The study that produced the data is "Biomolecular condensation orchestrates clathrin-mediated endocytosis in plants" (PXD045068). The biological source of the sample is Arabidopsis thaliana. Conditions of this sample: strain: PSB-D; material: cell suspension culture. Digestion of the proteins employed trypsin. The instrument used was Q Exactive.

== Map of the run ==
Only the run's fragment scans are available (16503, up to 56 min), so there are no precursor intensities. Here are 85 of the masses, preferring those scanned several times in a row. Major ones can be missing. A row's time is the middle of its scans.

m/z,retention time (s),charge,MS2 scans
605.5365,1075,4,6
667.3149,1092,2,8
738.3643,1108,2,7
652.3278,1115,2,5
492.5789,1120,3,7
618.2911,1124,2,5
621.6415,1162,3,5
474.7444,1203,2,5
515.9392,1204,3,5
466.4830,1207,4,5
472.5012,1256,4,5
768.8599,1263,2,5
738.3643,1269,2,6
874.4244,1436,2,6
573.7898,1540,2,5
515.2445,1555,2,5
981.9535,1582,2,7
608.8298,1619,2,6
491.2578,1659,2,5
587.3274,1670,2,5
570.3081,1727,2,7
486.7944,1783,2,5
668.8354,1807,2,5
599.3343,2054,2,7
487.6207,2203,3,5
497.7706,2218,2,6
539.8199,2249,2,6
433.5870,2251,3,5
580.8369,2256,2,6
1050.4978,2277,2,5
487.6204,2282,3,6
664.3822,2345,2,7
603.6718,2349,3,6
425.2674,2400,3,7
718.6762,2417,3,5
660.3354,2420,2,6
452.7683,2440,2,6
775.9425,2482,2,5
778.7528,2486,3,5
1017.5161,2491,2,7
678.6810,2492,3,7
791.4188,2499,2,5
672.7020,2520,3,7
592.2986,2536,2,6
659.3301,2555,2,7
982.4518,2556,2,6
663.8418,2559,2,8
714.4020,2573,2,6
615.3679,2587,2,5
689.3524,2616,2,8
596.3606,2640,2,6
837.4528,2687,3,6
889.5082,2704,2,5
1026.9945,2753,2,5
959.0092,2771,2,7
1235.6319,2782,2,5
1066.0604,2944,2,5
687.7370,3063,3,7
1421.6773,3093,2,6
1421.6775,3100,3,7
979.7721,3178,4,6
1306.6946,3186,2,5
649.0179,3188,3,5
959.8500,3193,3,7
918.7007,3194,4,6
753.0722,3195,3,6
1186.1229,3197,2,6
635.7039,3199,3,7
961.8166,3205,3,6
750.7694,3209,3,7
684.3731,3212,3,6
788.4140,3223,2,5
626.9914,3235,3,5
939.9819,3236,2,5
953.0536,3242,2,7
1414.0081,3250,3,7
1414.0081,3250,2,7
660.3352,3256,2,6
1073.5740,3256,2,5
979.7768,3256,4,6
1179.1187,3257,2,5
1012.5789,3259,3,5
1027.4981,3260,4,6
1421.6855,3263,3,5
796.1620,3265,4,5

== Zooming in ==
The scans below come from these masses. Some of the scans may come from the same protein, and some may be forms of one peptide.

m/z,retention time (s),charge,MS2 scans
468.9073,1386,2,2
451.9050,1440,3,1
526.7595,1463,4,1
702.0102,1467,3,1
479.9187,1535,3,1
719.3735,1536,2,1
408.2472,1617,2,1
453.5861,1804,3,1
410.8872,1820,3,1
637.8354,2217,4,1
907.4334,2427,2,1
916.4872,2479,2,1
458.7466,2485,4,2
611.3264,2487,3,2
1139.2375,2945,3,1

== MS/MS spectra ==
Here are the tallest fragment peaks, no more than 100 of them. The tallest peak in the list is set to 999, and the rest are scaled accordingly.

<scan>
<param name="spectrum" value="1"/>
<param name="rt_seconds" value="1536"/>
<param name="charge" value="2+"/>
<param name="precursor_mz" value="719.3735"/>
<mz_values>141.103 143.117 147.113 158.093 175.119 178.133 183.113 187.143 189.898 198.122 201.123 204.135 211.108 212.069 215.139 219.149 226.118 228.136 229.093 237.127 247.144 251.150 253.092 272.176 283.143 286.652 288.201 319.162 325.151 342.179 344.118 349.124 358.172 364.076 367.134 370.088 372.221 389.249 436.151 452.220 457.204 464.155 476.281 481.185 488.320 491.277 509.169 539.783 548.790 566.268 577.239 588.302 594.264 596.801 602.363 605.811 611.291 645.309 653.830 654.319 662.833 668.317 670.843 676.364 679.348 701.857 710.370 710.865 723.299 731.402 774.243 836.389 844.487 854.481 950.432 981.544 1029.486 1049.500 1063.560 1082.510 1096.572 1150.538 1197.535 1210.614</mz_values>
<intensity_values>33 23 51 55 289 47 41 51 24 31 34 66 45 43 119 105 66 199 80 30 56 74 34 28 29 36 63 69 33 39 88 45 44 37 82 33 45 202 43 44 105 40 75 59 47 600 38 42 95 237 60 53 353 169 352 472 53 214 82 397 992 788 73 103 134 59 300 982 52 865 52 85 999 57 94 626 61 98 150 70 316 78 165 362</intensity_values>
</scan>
What it could be:
1. INNDHLENVTLR (confidence 99%)
From: Homeobox-leucine zipper protein HDG6 (HDG6, Q9FVI6)
Fragment matches:
y1-NH3: 158.093
y1: 175.119
internal VT-H2O: 183.113
internal TL-CO: 187.143
internal VT: 201.123
b2-NH3: 211.108
internal TL: 215.139
b2: 228.136
internal NN: 229.093
internal HL: 251.150
internal DH: 253.092
y2: 288.201
b3-NH3: 325.151
b3: 342.179
internal NND: 344.118
internal NDH: 367.134
y3-NH3: 372.221
y3: 389.249
b4: 457.204
y4: 488.320
y8++: 491.277
y9-H2O++: 539.783
y9++: 548.790
a5: 566.268
b5-NH3: 577.239
b5: 594.264
y10-H2O++: 596.801
y5: 602.363
y10++: 605.811
y11-H2O++: 653.830
y11-NH3++: 654.319
y11++: 662.833
precursor-H2O++: 710.370
precursor-NH3++: 710.865
y6: 731.402
b7: 836.389
y7: 844.487
b8: 950.432
y8: 981.544
b9: 1049.500
y9: 1096.572
b10: 1150.538
y10: 1210.614

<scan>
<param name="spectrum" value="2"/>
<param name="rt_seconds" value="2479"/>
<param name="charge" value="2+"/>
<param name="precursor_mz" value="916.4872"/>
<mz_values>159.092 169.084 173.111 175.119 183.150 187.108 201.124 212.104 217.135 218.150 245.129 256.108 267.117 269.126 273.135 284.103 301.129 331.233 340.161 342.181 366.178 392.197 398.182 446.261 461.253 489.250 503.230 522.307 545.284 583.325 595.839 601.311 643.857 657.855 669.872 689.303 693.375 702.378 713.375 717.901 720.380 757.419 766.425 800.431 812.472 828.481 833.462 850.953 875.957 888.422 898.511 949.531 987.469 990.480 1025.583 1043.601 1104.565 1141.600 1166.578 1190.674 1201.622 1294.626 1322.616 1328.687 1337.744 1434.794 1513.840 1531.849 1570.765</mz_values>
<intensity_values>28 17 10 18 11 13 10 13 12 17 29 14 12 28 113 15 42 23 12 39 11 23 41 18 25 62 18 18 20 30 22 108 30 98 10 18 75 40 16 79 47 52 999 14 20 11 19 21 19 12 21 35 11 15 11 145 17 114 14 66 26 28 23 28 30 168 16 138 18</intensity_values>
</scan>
What it could be:
1. NWPPFFPIIHHDIAK (confidence 99%)
From: Secretory carrier-associated membrane protein 4 (SCAMP4, Q9C6X2)
Fragment matches:
immonium W: 159.092
y2-NH3: 201.124
internal PF-CO: 217.135
y2: 218.150
internal PF: 245.129
a2: 273.135
b2-NH3: 284.103
b2: 301.129
y3: 331.233
internal PPF: 342.181
internal HDI: 366.178
internal PFF: 392.197
b3: 398.182
y4: 446.261
internal PPFF: 489.250
y9++: 522.307
y5: 583.325
y10++: 595.839
y6-H2O: 702.378
internal PIIHHD: 713.375
y12++: 717.901
y6: 720.380
y13-H2O++: 757.419
y13++: 766.425
y7: 833.462
y14-NH3++: 850.953
y9-H2O: 1025.583
y9: 1043.601
y10: 1190.674
y11: 1337.744
y12: 1434.794
y13-H2O: 1513.840
y13: 1531.849

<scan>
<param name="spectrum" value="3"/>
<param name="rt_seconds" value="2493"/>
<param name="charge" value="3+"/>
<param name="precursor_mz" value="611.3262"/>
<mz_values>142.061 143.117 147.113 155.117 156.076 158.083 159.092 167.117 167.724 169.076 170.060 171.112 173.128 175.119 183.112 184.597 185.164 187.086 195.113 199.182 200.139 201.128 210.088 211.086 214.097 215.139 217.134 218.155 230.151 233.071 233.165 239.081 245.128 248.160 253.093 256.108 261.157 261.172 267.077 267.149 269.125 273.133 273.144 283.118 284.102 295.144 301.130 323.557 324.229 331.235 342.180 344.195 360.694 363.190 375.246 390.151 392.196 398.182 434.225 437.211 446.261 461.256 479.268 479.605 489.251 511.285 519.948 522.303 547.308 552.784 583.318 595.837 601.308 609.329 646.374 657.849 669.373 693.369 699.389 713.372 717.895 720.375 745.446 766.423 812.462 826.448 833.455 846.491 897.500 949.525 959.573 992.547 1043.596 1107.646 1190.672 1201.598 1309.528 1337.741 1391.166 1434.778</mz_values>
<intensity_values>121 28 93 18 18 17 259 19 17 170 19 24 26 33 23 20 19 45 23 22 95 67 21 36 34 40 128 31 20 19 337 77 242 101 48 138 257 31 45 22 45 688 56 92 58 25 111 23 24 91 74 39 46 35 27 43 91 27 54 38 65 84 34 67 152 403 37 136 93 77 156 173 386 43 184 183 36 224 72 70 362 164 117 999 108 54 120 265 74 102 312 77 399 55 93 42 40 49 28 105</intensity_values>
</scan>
Same neutral mass as scan 2, at another charge and at about the same time. Recurring here: that scan's y9, y9++, y10, y10++, y11, y12, y12++ and y13++.
What it could be:
1. NWPPFFPIIHHDIAK (confidence 99%)
From: Secretory carrier-associated membrane protein 4 (SCAMP4, Q9C6X2)
Fragment matches:
y1: 147.113
immonium W: 159.092
internal PP-CO: 167.117
internal PP: 195.113
y2-H2O: 200.139
internal PF-CO: 217.134
internal PF: 245.128
internal HD: 253.093
internal FF-CO: 267.149
a2: 273.133
b2-H2O: 283.118
b2-NH3: 284.102
internal FF: 295.144
b2: 301.130
internal PII: 324.229
y3: 331.235
internal PPF: 342.180
y6++: 360.694
internal HHD: 390.151
internal PFF: 392.196
b3: 398.182
internal HDIA: 437.211
y4: 446.261
internal PPFF: 489.251
y13+++: 511.285
y9++: 522.303
y5: 583.318
y10++: 595.837
y11++: 669.373
internal PPFFPI: 699.389
internal PIIHHD: 713.372
y12++: 717.895
y6: 720.375
y13++: 766.423
y7: 833.455
y9: 1043.596
y10: 1190.672
y11: 1337.741
y12: 1434.778
Probable second peptide in the scan: IFLTVVLADTK, charge 2, m/z 610.37; its peaks: y2 248.160, b2 261.157, y4 434.225, y5 547.308, y6 646.374, y7 745.446, y8 846.491, y9 959.573

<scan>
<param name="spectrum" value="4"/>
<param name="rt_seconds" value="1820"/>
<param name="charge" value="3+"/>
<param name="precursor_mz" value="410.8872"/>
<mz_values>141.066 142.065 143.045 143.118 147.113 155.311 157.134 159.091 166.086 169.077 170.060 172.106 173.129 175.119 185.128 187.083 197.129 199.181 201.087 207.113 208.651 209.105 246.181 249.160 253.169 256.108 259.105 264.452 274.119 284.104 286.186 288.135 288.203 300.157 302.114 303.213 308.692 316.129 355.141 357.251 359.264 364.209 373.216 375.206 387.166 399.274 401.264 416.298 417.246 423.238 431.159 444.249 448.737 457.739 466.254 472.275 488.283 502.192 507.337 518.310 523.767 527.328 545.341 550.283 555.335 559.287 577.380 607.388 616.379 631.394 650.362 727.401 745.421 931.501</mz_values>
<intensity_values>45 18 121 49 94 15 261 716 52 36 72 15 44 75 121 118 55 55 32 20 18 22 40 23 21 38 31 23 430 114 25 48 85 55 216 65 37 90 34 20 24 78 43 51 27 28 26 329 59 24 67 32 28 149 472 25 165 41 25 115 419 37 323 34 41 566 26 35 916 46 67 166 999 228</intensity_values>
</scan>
What it could be:
1. LADWEAELRK (confidence 99%)
From: Secretory carrier-associated membrane protein 4 (SCAMP4, Q9C6X2)
Fragment matches:
y1: 147.113
a2: 157.134
immonium W: 159.091
b2: 185.128
internal EA: 201.087
y3++: 208.651
internal DW-CO: 274.119
y2-NH3: 286.186
internal WE-CO: 288.135
b3: 300.157
internal DW: 302.114
y2: 303.213
y5++: 308.692
internal WE: 316.129
y6-H2O++: 364.209
y6++: 373.216
internal WEA: 387.166
y3-NH3: 399.274
y3: 416.298
internal DWE: 431.159
y7-NH3++: 457.739
y7++: 466.254
internal ADWE: 502.192
y8++: 523.767
y4-H2O: 527.328
y4: 545.341
y9-H2O++: 550.283
y9++: 559.287
y5: 616.379
y6: 745.421
y7: 931.501

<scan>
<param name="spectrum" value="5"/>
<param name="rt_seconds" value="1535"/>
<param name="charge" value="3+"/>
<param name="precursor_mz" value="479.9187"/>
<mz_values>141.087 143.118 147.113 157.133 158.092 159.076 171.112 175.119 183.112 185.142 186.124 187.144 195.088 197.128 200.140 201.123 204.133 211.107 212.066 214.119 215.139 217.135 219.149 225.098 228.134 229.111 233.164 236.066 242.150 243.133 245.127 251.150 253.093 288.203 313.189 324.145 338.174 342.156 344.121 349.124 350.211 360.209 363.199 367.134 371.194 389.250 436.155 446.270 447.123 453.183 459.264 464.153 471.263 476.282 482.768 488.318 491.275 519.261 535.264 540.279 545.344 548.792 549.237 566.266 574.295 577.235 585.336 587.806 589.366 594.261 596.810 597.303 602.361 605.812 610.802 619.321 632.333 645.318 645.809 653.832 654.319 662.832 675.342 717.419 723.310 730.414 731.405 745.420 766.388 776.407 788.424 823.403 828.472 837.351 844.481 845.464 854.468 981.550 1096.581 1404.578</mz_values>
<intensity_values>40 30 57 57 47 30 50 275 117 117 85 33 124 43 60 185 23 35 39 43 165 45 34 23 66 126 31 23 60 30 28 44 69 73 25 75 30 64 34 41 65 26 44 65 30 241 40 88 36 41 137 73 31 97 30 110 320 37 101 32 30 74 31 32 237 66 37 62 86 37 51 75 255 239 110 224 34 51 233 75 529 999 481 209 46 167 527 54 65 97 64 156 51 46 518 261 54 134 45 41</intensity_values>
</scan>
Same neutral mass as scan 1, in a different charge state and at about the same time. Shared peaks include scan 1's y6, y7, y8, y8++, y9, y9++, y10++ and y11++.
What it could be:
1. INNDHLENVTLR (confidence 99%)
From: Homeobox-leucine zipper protein HDG6 (HDG6, Q9FVI6)
Fragment matches:
y1-NH3: 158.092
y1: 175.119
internal VT-H2O: 183.112
y3-H2O++: 186.124
internal TL-CO: 187.144
internal TL-H2O: 197.128
a2: 200.140
internal VT: 201.123
b2-NH3: 211.107
internal NV: 214.119
internal TL: 215.139
internal DH-CO: 225.098
b2: 228.134
internal LE: 243.133
internal HL: 251.150
internal DH: 253.093
y2: 288.203
internal NND: 344.121
internal NDH: 367.134
y3: 389.250
y8-NH3++: 482.768
y4: 488.318
y8++: 491.275
y9-NH3++: 540.279
y9++: 548.792
a5: 566.266
b5-NH3: 577.235
y5-NH3: 585.336
b5: 594.261
y10-H2O++: 596.810
y10-NH3++: 597.303
y5: 602.361
y10++: 605.812
y11-H2O++: 653.832
y11-NH3++: 654.319
y11++: 662.832
y6: 731.405
y7: 844.481
y8: 981.550
y9: 1096.581

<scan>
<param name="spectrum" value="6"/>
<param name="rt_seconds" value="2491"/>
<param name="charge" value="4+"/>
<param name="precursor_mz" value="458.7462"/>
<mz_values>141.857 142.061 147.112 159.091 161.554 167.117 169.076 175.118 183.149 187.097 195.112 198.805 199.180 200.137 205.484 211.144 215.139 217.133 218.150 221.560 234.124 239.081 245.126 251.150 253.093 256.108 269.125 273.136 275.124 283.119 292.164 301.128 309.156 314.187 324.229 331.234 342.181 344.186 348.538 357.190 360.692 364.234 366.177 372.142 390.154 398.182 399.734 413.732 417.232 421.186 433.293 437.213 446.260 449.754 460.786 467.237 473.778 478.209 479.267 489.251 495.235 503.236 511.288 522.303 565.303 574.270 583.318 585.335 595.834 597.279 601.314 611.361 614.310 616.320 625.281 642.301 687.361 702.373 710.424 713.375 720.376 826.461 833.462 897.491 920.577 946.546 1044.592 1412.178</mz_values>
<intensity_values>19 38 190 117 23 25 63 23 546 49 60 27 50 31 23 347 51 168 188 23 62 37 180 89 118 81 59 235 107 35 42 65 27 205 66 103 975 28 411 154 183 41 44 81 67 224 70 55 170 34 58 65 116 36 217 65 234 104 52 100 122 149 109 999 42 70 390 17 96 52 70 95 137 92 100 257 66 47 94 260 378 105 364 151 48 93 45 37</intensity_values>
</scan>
The same neutral mass as scan 3, in a different charge state and at about the same time. Recurring here: that scan's y4, y5, y6, y6++, y7, y9++, y10++ and y13+++.
What it could be:
1. NWPPFFPIIHHDIAK (confidence 99%)
From: Secretory carrier-associated membrane protein 4 (SCAMP4, Q9C6X2)
Fragment matches:
y1: 147.112
immonium W: 159.091
internal PI-CO: 183.149
y5+++: 195.112
y2-H2O: 200.137
internal PI: 211.144
internal PF-CO: 217.133
y2: 218.150
internal PF: 245.126
internal IH: 251.150
internal HD: 253.093
a2: 273.136
internal HH: 275.124
b2-H2O: 283.119
y5++: 292.164
b2: 301.128
internal PII: 324.229
y3: 331.234
internal PPF: 342.181
y9+++: 348.538
y6++: 360.692
internal IIH: 364.234
internal HDI: 366.177
internal HHD: 390.154
b3: 398.182
y7++: 417.232
internal HDIA: 437.213
y4: 446.260
a4: 467.237
y8++: 473.778
b4-NH3: 478.209
internal PPFF: 489.251
b4: 495.235
internal IHHD: 503.236
y13+++: 511.288
y9++: 522.303
y5-H2O: 565.303
y5: 583.318
y10++: 595.834
a5: 614.310
b10-H2O++: 616.320
b5-NH3: 625.281
b5: 642.301
y6-H2O: 702.373
internal PIIHHD: 713.375
y6: 720.376
y7: 833.462
y8: 946.546

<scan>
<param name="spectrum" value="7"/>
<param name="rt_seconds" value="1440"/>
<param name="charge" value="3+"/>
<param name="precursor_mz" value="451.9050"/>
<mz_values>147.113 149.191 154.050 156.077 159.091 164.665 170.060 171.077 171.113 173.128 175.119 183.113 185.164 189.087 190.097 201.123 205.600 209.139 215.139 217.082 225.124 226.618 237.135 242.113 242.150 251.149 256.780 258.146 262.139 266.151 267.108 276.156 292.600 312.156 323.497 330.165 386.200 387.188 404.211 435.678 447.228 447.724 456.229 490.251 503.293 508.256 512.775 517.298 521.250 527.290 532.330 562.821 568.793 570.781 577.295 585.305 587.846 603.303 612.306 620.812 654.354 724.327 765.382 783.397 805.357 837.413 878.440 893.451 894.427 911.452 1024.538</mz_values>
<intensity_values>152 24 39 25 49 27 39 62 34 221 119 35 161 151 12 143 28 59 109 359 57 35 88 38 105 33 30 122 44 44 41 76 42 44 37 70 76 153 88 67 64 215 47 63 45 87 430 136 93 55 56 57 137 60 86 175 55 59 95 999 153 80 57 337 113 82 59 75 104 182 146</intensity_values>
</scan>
What it could be:
1. ISELQEHIQEK (confidence 99%)
From: DUF7725 domain-containing protein (Q9FJC2)
Fragment matches:
y1: 147.113
a2: 173.128
b2-H2O: 183.113
internal SE-CO: 189.087
b2: 201.123
internal SE: 217.082
internal LQ: 242.150
internal HI: 251.149
y2-H2O: 258.146
internal EH: 267.108
y2: 276.156
b3-H2O: 312.156
b3: 330.165
y3-H2O: 386.200
y3-NH3: 387.188
y3: 404.211
y7-H2O++: 447.228
y7-NH3++: 447.724
y7++: 456.229
y8++: 512.775
y4: 517.298
y9++: 577.295
y10-NH3++: 612.306
y10++: 620.812
y5: 654.354
y6-H2O: 765.382
y6: 783.397
b7: 837.413
y7-H2O: 893.451
y7-NH3: 894.427
y7: 911.452
y8: 1024.538

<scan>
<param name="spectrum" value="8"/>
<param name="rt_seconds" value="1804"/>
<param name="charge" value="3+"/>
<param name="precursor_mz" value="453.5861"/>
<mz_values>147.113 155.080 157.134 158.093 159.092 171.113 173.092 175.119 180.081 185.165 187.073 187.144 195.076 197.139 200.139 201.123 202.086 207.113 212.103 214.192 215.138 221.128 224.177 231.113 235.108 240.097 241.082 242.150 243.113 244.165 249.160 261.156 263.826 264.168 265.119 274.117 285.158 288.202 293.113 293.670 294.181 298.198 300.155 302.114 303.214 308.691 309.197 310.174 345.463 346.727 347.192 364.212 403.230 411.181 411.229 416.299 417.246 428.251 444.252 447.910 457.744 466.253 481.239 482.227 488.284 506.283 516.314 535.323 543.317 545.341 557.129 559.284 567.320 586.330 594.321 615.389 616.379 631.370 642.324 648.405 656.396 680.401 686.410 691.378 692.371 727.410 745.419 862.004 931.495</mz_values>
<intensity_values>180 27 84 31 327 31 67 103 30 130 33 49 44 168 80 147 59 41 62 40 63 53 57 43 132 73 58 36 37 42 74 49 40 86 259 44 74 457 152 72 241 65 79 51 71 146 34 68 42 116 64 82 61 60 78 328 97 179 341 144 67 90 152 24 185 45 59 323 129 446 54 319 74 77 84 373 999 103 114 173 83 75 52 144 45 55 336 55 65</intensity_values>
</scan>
Relative to scan 4, the neutral mass is about 128.10 Da heavier. Recurring here: that scan's y3, y4, y5, y5++, y6, y7, y7++ and y9++. Shifted by that mass: scan 4's b3 to 428.251 (b4 here).
What it could be:
1. KLADWEAELRK (confidence 99%)
From: Secretory carrier-associated membrane protein 4 (SCAMP4, Q9C6X2)
Fragment matches:
y1: 147.113
immonium W: 159.092
y3-NH3++: 200.139
a2: 214.192
b2-H2O: 224.177
y4-H2O++: 264.168
internal LAD: 300.155
y2: 303.214
y5++: 308.691
y6-H2O++: 364.212
b4-NH3: 411.229
y3: 416.299
b4: 428.251
precursor-NH3+++: 447.910
y7-NH3++: 457.744
y7++: 466.253
y4: 545.341
y9++: 559.284
y5: 616.379
y6-H2O: 727.410
y6: 745.419
y7: 931.495

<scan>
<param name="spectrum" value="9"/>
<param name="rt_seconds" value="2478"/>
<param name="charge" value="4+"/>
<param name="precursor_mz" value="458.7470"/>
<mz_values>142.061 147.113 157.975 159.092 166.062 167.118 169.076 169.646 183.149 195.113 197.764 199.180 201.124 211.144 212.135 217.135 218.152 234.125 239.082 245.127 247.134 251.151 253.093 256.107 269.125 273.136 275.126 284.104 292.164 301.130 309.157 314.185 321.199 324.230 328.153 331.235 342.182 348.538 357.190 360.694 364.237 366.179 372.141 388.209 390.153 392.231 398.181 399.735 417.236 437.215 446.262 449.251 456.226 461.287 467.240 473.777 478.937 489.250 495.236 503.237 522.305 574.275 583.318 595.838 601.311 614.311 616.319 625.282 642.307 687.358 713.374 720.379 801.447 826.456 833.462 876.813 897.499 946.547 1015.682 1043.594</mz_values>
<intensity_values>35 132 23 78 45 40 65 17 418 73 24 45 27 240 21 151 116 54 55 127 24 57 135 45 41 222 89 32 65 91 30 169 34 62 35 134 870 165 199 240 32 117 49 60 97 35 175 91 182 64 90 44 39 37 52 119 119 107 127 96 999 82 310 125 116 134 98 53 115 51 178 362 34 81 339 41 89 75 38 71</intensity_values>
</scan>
The same neutral mass as scan 2, in a different charge state and at about the same time. Recurring here: scan 2's y3, y4, y5, y6, y7, y9, y9++ and y10++.
What it could be:
1. NWPPFFPIIHHDIAK (confidence 99%)
From: Secretory carrier-associated membrane protein 4 (SCAMP4, Q9C6X2)
Fragment matches:
y1: 147.113
immonium W: 159.092
internal PI-CO: 183.149
y5+++: 195.113
y2-NH3: 201.124
internal PI: 211.144
internal PF-CO: 217.135
y2: 218.152
internal PF: 245.127
internal IH: 251.151
internal HD: 253.093
a2: 273.136
internal HH: 275.126
b2-NH3: 284.104
y5++: 292.164
b2: 301.130
internal PII: 324.230
y3: 331.235
internal PPF: 342.182
y9+++: 348.538
y6++: 360.694
internal IIH: 364.237
internal HDI: 366.179
internal IHH: 388.209
internal HHD: 390.153
b3: 398.181
y7++: 417.236
internal HDIA: 437.215
y4: 446.262
internal PIIH: 461.287
a4: 467.240
y8++: 473.777
y12+++: 478.937
internal PPFF: 489.250
b4: 495.236
internal IHHD: 503.237
y9++: 522.305
y5: 583.318
y10++: 595.838
a5: 614.311
b10-H2O++: 616.319
b5-NH3: 625.282
b5: 642.307
internal PIIHHD: 713.374
y6: 720.379
y7: 833.462
y8: 946.547
y9: 1043.594

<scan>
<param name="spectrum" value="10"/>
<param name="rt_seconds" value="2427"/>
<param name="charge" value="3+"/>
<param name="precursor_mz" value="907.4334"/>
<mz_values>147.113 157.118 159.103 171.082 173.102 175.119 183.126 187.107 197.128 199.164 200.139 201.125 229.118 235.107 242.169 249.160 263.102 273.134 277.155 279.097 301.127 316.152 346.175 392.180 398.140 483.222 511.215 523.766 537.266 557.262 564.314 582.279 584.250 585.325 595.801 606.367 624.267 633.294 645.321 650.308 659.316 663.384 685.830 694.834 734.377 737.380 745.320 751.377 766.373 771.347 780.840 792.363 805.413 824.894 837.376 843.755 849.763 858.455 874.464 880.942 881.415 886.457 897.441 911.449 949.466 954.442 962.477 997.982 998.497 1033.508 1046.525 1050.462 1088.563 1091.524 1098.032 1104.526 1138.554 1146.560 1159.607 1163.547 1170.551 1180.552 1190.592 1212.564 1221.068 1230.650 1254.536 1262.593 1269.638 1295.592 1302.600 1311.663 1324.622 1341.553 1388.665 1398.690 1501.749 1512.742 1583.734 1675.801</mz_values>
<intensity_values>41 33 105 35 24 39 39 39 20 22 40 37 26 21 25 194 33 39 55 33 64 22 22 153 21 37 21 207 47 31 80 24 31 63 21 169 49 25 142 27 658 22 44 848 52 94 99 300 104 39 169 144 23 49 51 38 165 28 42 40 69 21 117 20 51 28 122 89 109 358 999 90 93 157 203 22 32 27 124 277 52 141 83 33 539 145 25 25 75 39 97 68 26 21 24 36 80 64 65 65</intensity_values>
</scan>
What it could be:
1. LYDMEAAYRPIVDGELDTQNFEK via the M+3 peak (confidence 99%)
From: non-specific serine/threonine protein kinase (MYH9.10, F4KFD4)
Fragment matches:
y1: 147.113
a2: 249.160
b2: 277.155
b3: 392.180
y4: 537.266
b9++: 557.262
y6: 766.373
y15++: 880.942
y16++: 962.477
y17++: 997.982
y18++: 1033.508
y19++: 1098.032
y20++: 1163.547
y10: 1180.552
b21-H2O++: 1212.564
y21++: 1221.068
y22++: 1302.600

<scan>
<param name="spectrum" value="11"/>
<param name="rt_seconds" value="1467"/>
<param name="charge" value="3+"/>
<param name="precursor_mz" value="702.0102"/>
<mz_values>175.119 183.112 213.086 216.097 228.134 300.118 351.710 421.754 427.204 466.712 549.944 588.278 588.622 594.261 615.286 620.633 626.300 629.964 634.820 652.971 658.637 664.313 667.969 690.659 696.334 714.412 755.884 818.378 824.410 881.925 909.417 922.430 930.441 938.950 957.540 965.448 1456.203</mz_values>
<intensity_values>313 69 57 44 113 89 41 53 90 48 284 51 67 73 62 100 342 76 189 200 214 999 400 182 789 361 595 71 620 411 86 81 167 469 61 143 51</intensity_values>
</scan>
Relative to scan 5, this peptide measures about 666.27 Da heavier. Recurring here: scan 5's b2, b5 and y1. Shifted by that mass, divided by the ion's charge: that scan's y8++ to 824.410 (y13++ here), y9++ to 881.925 (y14++ here), y10++ to 938.950 (y15++ here).
What it could be:
1. INNDHLENVTLREEHDR (confidence 90%)
From: Homeobox-leucine zipper protein HDG6 (HDG6, Q9FVI6)
Fragment matches:
y1: 175.119
b2: 228.134
y3: 427.204
b8-H2O++: 466.712
b5: 594.261
y10-NH3++: 626.300
y10++: 634.820
y16+++: 664.313
precursor-NH3+++: 696.334
y12++: 755.884
b7-H2O: 818.378
y13++: 824.410
y14++: 881.925
y15-NH3++: 930.441
y15++: 938.950
b16++: 965.448

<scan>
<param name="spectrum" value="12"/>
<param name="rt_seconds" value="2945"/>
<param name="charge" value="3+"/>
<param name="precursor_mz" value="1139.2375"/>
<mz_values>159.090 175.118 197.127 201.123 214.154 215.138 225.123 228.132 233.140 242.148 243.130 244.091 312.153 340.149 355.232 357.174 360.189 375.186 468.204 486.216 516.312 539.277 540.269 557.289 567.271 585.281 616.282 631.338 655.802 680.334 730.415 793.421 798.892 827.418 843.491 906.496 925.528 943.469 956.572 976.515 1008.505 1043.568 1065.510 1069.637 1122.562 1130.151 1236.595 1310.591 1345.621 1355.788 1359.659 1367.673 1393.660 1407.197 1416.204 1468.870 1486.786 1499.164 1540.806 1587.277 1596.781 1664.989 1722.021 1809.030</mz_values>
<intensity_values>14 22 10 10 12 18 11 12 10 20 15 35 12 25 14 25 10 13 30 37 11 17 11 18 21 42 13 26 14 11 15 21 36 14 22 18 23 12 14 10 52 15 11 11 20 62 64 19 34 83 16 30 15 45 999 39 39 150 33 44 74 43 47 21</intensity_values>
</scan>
What it could be:
1. ELDQVPYVVELDEREDGWSIQTALGEIVGR (confidence 90%)
From: Glutaredoxin-C4 (GRXC4, Q8LFQ6)
Fragment matches:
immonium W: 159.090
y1: 175.118
internal VP: 197.127
internal SI: 201.123
internal IQ-CO: 214.154
a2: 215.138
b2-H2O: 225.123
internal QV: 228.132
internal IQ: 242.148
b2: 243.130
internal DQ: 244.091
b3-H2O: 340.149
internal LDQ: 357.174
internal VPY: 360.189
b4-H2O: 468.204
b4: 486.216
a5: 557.289
b5-H2O: 567.271
b5: 585.281
y18++: 1008.505
y10: 1043.568
y20++: 1122.562
y22++: 1236.595
y24++: 1367.673
b24++: 1393.660
y25-H2O++: 1407.197
y25++: 1416.204
y14: 1486.786
y28++: 1587.277

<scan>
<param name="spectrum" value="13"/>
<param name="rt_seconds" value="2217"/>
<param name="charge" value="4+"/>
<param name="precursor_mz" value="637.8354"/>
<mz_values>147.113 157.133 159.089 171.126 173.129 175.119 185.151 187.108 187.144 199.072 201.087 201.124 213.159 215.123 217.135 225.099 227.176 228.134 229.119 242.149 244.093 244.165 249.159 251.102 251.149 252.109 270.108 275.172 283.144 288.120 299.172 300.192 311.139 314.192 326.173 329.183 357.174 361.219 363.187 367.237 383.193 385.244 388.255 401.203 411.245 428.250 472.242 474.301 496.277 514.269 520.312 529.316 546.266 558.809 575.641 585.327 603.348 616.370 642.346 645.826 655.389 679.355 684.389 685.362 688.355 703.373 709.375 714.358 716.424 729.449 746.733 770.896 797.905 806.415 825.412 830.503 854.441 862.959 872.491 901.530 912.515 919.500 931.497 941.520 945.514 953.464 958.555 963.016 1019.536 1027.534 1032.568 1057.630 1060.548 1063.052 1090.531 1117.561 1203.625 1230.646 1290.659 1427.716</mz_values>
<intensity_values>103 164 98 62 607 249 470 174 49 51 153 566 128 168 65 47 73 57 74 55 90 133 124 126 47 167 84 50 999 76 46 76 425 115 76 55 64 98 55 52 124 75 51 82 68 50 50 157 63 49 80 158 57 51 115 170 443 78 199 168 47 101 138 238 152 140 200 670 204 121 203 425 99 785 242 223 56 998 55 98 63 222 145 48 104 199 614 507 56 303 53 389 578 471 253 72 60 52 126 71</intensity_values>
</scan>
What it could be:
1. FYIAESILAIHSIHQHNYVHR (confidence 99%)
From: non-specific serine/threonine protein kinase (MYH9.10, F4KFD4)
Fragment matches:
internal SI-CO: 173.129
y1: 175.119
internal AE: 201.087
internal SI: 201.124
internal HS: 225.099
internal IL: 227.176
internal IH: 251.149
internal HN: 252.109
internal AES-H2O: 270.108
a2: 283.144
internal AES: 288.120
b2: 311.139
internal SILA: 385.244
internal IAES: 401.203
y3: 411.245
y12+++: 514.269
y14+++: 575.641
y16+++: 642.346
y10++: 645.826
y17+++: 685.362
y5: 688.355
y11++: 714.358
y19+++: 746.733
y12++: 770.896
y13-NH3++: 797.905
y13++: 806.415
y6: 825.412
y14-NH3++: 854.441
y14++: 862.959
y15++: 919.500
y7: 953.464
y16++: 963.016
y17++: 1027.534
b18-H2O++: 1060.548
y18++: 1063.052
y8: 1090.531
y9: 1203.625
y10: 1290.659
y11: 1427.716

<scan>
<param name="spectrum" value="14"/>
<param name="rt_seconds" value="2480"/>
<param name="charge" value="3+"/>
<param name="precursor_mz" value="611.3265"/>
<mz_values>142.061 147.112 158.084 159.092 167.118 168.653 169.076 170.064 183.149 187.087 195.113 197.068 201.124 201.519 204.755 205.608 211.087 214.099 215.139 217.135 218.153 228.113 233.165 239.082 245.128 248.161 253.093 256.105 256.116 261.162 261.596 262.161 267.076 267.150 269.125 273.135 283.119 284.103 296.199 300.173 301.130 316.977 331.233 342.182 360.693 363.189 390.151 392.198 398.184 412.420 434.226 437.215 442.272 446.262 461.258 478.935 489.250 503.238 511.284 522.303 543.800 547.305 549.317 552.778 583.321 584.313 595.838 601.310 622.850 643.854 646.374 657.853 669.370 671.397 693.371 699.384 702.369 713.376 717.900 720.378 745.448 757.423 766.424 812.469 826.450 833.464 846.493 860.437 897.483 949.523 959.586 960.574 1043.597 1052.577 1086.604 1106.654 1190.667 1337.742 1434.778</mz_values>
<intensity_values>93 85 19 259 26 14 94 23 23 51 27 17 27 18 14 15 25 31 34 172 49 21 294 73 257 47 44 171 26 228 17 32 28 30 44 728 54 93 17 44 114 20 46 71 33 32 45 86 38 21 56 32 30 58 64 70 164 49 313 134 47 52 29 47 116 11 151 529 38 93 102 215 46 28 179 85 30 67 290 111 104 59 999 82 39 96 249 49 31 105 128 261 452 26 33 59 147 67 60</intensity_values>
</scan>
Same precursor as scan 3 and at about the same time. The peaks in common include scan 3's y10, y10++, y11, y11++, y12, y12++, y13++ and y13+++.
What it could be:
1. NWPPFFPIIHHDIAK (confidence 99%)
From: Secretory carrier-associated membrane protein 4 (SCAMP4, Q9C6X2)
Fragment matches:
y1: 147.112
immonium W: 159.092
internal PP-CO: 167.118
internal PP: 195.113
y2-NH3: 201.124
internal PF-CO: 217.135
y2: 218.153
internal PF: 245.128
internal HD: 253.093
a2: 273.135
b2-H2O: 283.119
b2-NH3: 284.103
b2: 301.130
y3: 331.233
internal PPF: 342.182
y6++: 360.693
internal HHD: 390.151
internal PFF: 392.198
b3: 398.184
internal HDIA: 437.215
y4: 446.262
y12+++: 478.935
internal PPFF: 489.250
internal IHHD: 503.238
y13+++: 511.284
y9++: 522.303
y5: 583.321
y10++: 595.838
y11++: 669.370
internal PPFFPI: 699.384
y6-H2O: 702.369
internal PIIHHD: 713.376
y12++: 717.900
y6: 720.378
y13-H2O++: 757.423
y13++: 766.424
y7: 833.464
y9: 1043.597
y10: 1190.667
y11: 1337.742
y12: 1434.778
Probable second peptide in the scan: IFLTVVLADTK, charge 2, m/z 610.37; its peaks: y2 248.161, b2 261.162, y3 363.189, y4 434.226, y5 547.305, y6 646.374, y7 745.448, y8 846.493

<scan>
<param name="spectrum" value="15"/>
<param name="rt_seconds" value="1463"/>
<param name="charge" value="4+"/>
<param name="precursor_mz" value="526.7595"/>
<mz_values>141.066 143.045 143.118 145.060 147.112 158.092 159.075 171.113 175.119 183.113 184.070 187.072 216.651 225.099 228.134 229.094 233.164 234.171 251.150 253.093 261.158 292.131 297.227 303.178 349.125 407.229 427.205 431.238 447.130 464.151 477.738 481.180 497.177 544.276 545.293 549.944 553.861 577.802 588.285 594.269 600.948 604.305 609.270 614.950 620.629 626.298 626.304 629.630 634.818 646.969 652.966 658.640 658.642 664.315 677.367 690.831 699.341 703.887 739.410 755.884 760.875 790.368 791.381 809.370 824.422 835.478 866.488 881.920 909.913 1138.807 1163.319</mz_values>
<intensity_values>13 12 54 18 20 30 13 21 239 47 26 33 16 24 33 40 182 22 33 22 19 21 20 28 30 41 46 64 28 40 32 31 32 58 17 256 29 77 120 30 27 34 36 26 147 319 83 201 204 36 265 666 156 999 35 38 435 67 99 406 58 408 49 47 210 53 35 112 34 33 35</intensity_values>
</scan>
The same neutral mass as scan 11, at another charge and at about the same time. Recurring here: that scan's b5, y1, y3, y10++, y12++, y13++, y14++ and y16+++.
What it could be:
1. INNDHLENVTLREEHDR (confidence 99%)
From: Homeobox-leucine zipper protein HDG6 (HDG6, Q9FVI6)
Fragment matches:
y1-NH3: 158.092
y1: 175.119
internal DH-CO: 225.099
b2: 228.134
internal NN: 229.094
internal HL: 251.150
internal DH: 253.093
y3: 427.205
y7++: 477.738
internal NNDH: 481.180
y13+++: 549.944
y9++: 577.802
y14+++: 588.285
b5: 594.269
y15+++: 626.304
y10++: 634.818
y16+++: 664.315
y11-NH3++: 690.831
y11++: 699.341
y12++: 755.884
y13++: 824.422
y14++: 881.920

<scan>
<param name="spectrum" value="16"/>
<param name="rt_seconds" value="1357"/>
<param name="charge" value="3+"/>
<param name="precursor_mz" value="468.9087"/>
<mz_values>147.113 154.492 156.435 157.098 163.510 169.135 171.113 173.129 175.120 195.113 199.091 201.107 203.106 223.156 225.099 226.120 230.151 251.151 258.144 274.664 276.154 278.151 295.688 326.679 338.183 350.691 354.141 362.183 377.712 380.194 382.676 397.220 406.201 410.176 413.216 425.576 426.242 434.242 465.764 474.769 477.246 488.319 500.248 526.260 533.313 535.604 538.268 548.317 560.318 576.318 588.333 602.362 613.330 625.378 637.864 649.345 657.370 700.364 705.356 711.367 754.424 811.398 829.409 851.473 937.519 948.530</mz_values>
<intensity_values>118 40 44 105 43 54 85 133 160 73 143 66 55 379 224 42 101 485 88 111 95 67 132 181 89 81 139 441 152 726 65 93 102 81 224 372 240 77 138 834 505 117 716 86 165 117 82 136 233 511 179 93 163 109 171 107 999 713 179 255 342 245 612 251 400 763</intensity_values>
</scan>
What it could be:
1. HIEPVESISHEK (confidence 99%)
From: Protein PLASTID MOVEMENT IMPAIRED 1-RELATED 1 (PMIR1, F4K5K6)
Fragment matches:
y1: 147.113
a2: 223.156
internal SH: 225.099
b2: 251.151
y2-H2O: 258.144
y2: 276.154
internal ISH: 338.183
y6++: 350.691
internal SHE: 354.141
b3-H2O: 362.183
b3: 380.194
y7-H2O++: 406.201
y3: 413.216
b4: 477.246
y4: 500.248
a5: 548.317
b5: 576.318
y5: 613.330
y6: 700.364
b6: 705.356
y7-H2O: 811.398
y7: 829.409
Probable second peptide in the scan: MPTKPPPPSQAVR, charge 3, m/z 469.26; its peaks: y1 175.120, y5 560.318, y6 657.370, y7 754.424, y8 851.473, y9 948.530

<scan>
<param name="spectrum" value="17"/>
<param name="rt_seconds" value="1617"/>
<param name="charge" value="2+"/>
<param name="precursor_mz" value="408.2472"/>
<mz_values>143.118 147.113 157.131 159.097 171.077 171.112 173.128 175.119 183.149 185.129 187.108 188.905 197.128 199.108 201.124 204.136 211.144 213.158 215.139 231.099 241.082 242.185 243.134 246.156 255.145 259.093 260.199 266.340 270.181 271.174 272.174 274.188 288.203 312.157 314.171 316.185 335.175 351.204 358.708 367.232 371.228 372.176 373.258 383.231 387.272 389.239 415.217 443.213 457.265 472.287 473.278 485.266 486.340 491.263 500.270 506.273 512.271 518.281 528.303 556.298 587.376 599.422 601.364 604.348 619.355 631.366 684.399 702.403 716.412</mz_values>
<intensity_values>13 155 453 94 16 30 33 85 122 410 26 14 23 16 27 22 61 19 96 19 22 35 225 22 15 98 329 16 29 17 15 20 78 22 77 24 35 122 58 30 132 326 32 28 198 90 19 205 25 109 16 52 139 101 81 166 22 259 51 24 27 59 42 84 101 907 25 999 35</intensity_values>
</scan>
What it could be:
1. LALEEIK (confidence 99%)
From: Large ribosomal subunit protein uL3z (ARP1, P17094)
Fragment matches:
y1: 147.113
a2: 157.131
b2: 185.129
internal LE-CO: 215.139
internal EE-CO: 231.099
internal EE-H2O: 241.082
y2-H2O: 242.185
internal LE: 243.134
internal EE: 259.093
y2: 260.199
internal ALE: 314.171
y5++: 316.185
y3-H2O: 371.228
internal LEE: 372.176
y3: 389.239
internal ALEE: 443.213
y4-H2O: 500.270
y4: 518.281
a5: 528.303
b5: 556.298
y5: 631.366
y6-H2O: 684.399
y6: 702.403

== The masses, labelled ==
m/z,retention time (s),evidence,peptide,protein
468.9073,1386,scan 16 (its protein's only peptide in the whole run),HIEPVESISHEK,PMIR1 (rests on one peptide)
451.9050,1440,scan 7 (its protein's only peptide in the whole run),ISELQEHIQEK,DUF7725 domain-containing protein (Q9FJC2) (rests on one peptide)
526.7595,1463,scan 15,INNDHLENVTLREEHDR,HDG6
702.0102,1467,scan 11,INNDHLENVTLREEHDR,HDG6
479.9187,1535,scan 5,INNDHLENVTLR,HDG6
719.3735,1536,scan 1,INNDHLENVTLR,HDG6
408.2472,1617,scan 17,LALEEIK,ARP1
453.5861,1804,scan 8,KLADWEAELRK,SCAMP4
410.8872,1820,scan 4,LADWEAELRK,SCAMP4
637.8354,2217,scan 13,FYIAESILAIHSIHQHNYVHR,MYH9.10
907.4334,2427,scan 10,LYDMEAAYRPIVDGELDTQNFEK via the M+3 peak,MYH9.10
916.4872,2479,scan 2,NWPPFFPIIHHDIAK,SCAMP4
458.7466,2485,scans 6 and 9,NWPPFFPIIHHDIAK,SCAMP4
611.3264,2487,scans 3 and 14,NWPPFFPIIHHDIAK,SCAMP4
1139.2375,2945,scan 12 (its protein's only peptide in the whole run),ELDQVPYVVELDEREDGWSIQTALGEIVGR,GRXC4 (rests on one peptide)

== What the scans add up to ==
- Scans 1, 5, 11 and 15: 2 peptides of Homeobox-leucine zipper protein HDG6 (HDG6, Q9FVI6). These scans cover residues 97-113 of its 686 residues.
- Scans 2, 3, 4, 6, 8, 9 and 14: 3 peptides of Secretory carrier-associated membrane protein 4 (SCAMP4, Q9C6X2). These scans cover residues 60-70 and 93-107 of its 264 residues.
- Scans 10 and 13: 2 peptides of non-specific serine/threonine protein kinase (MYH9.10, F4KFD4). These scans cover residues 204-224 and 412-434 of its 516 residues.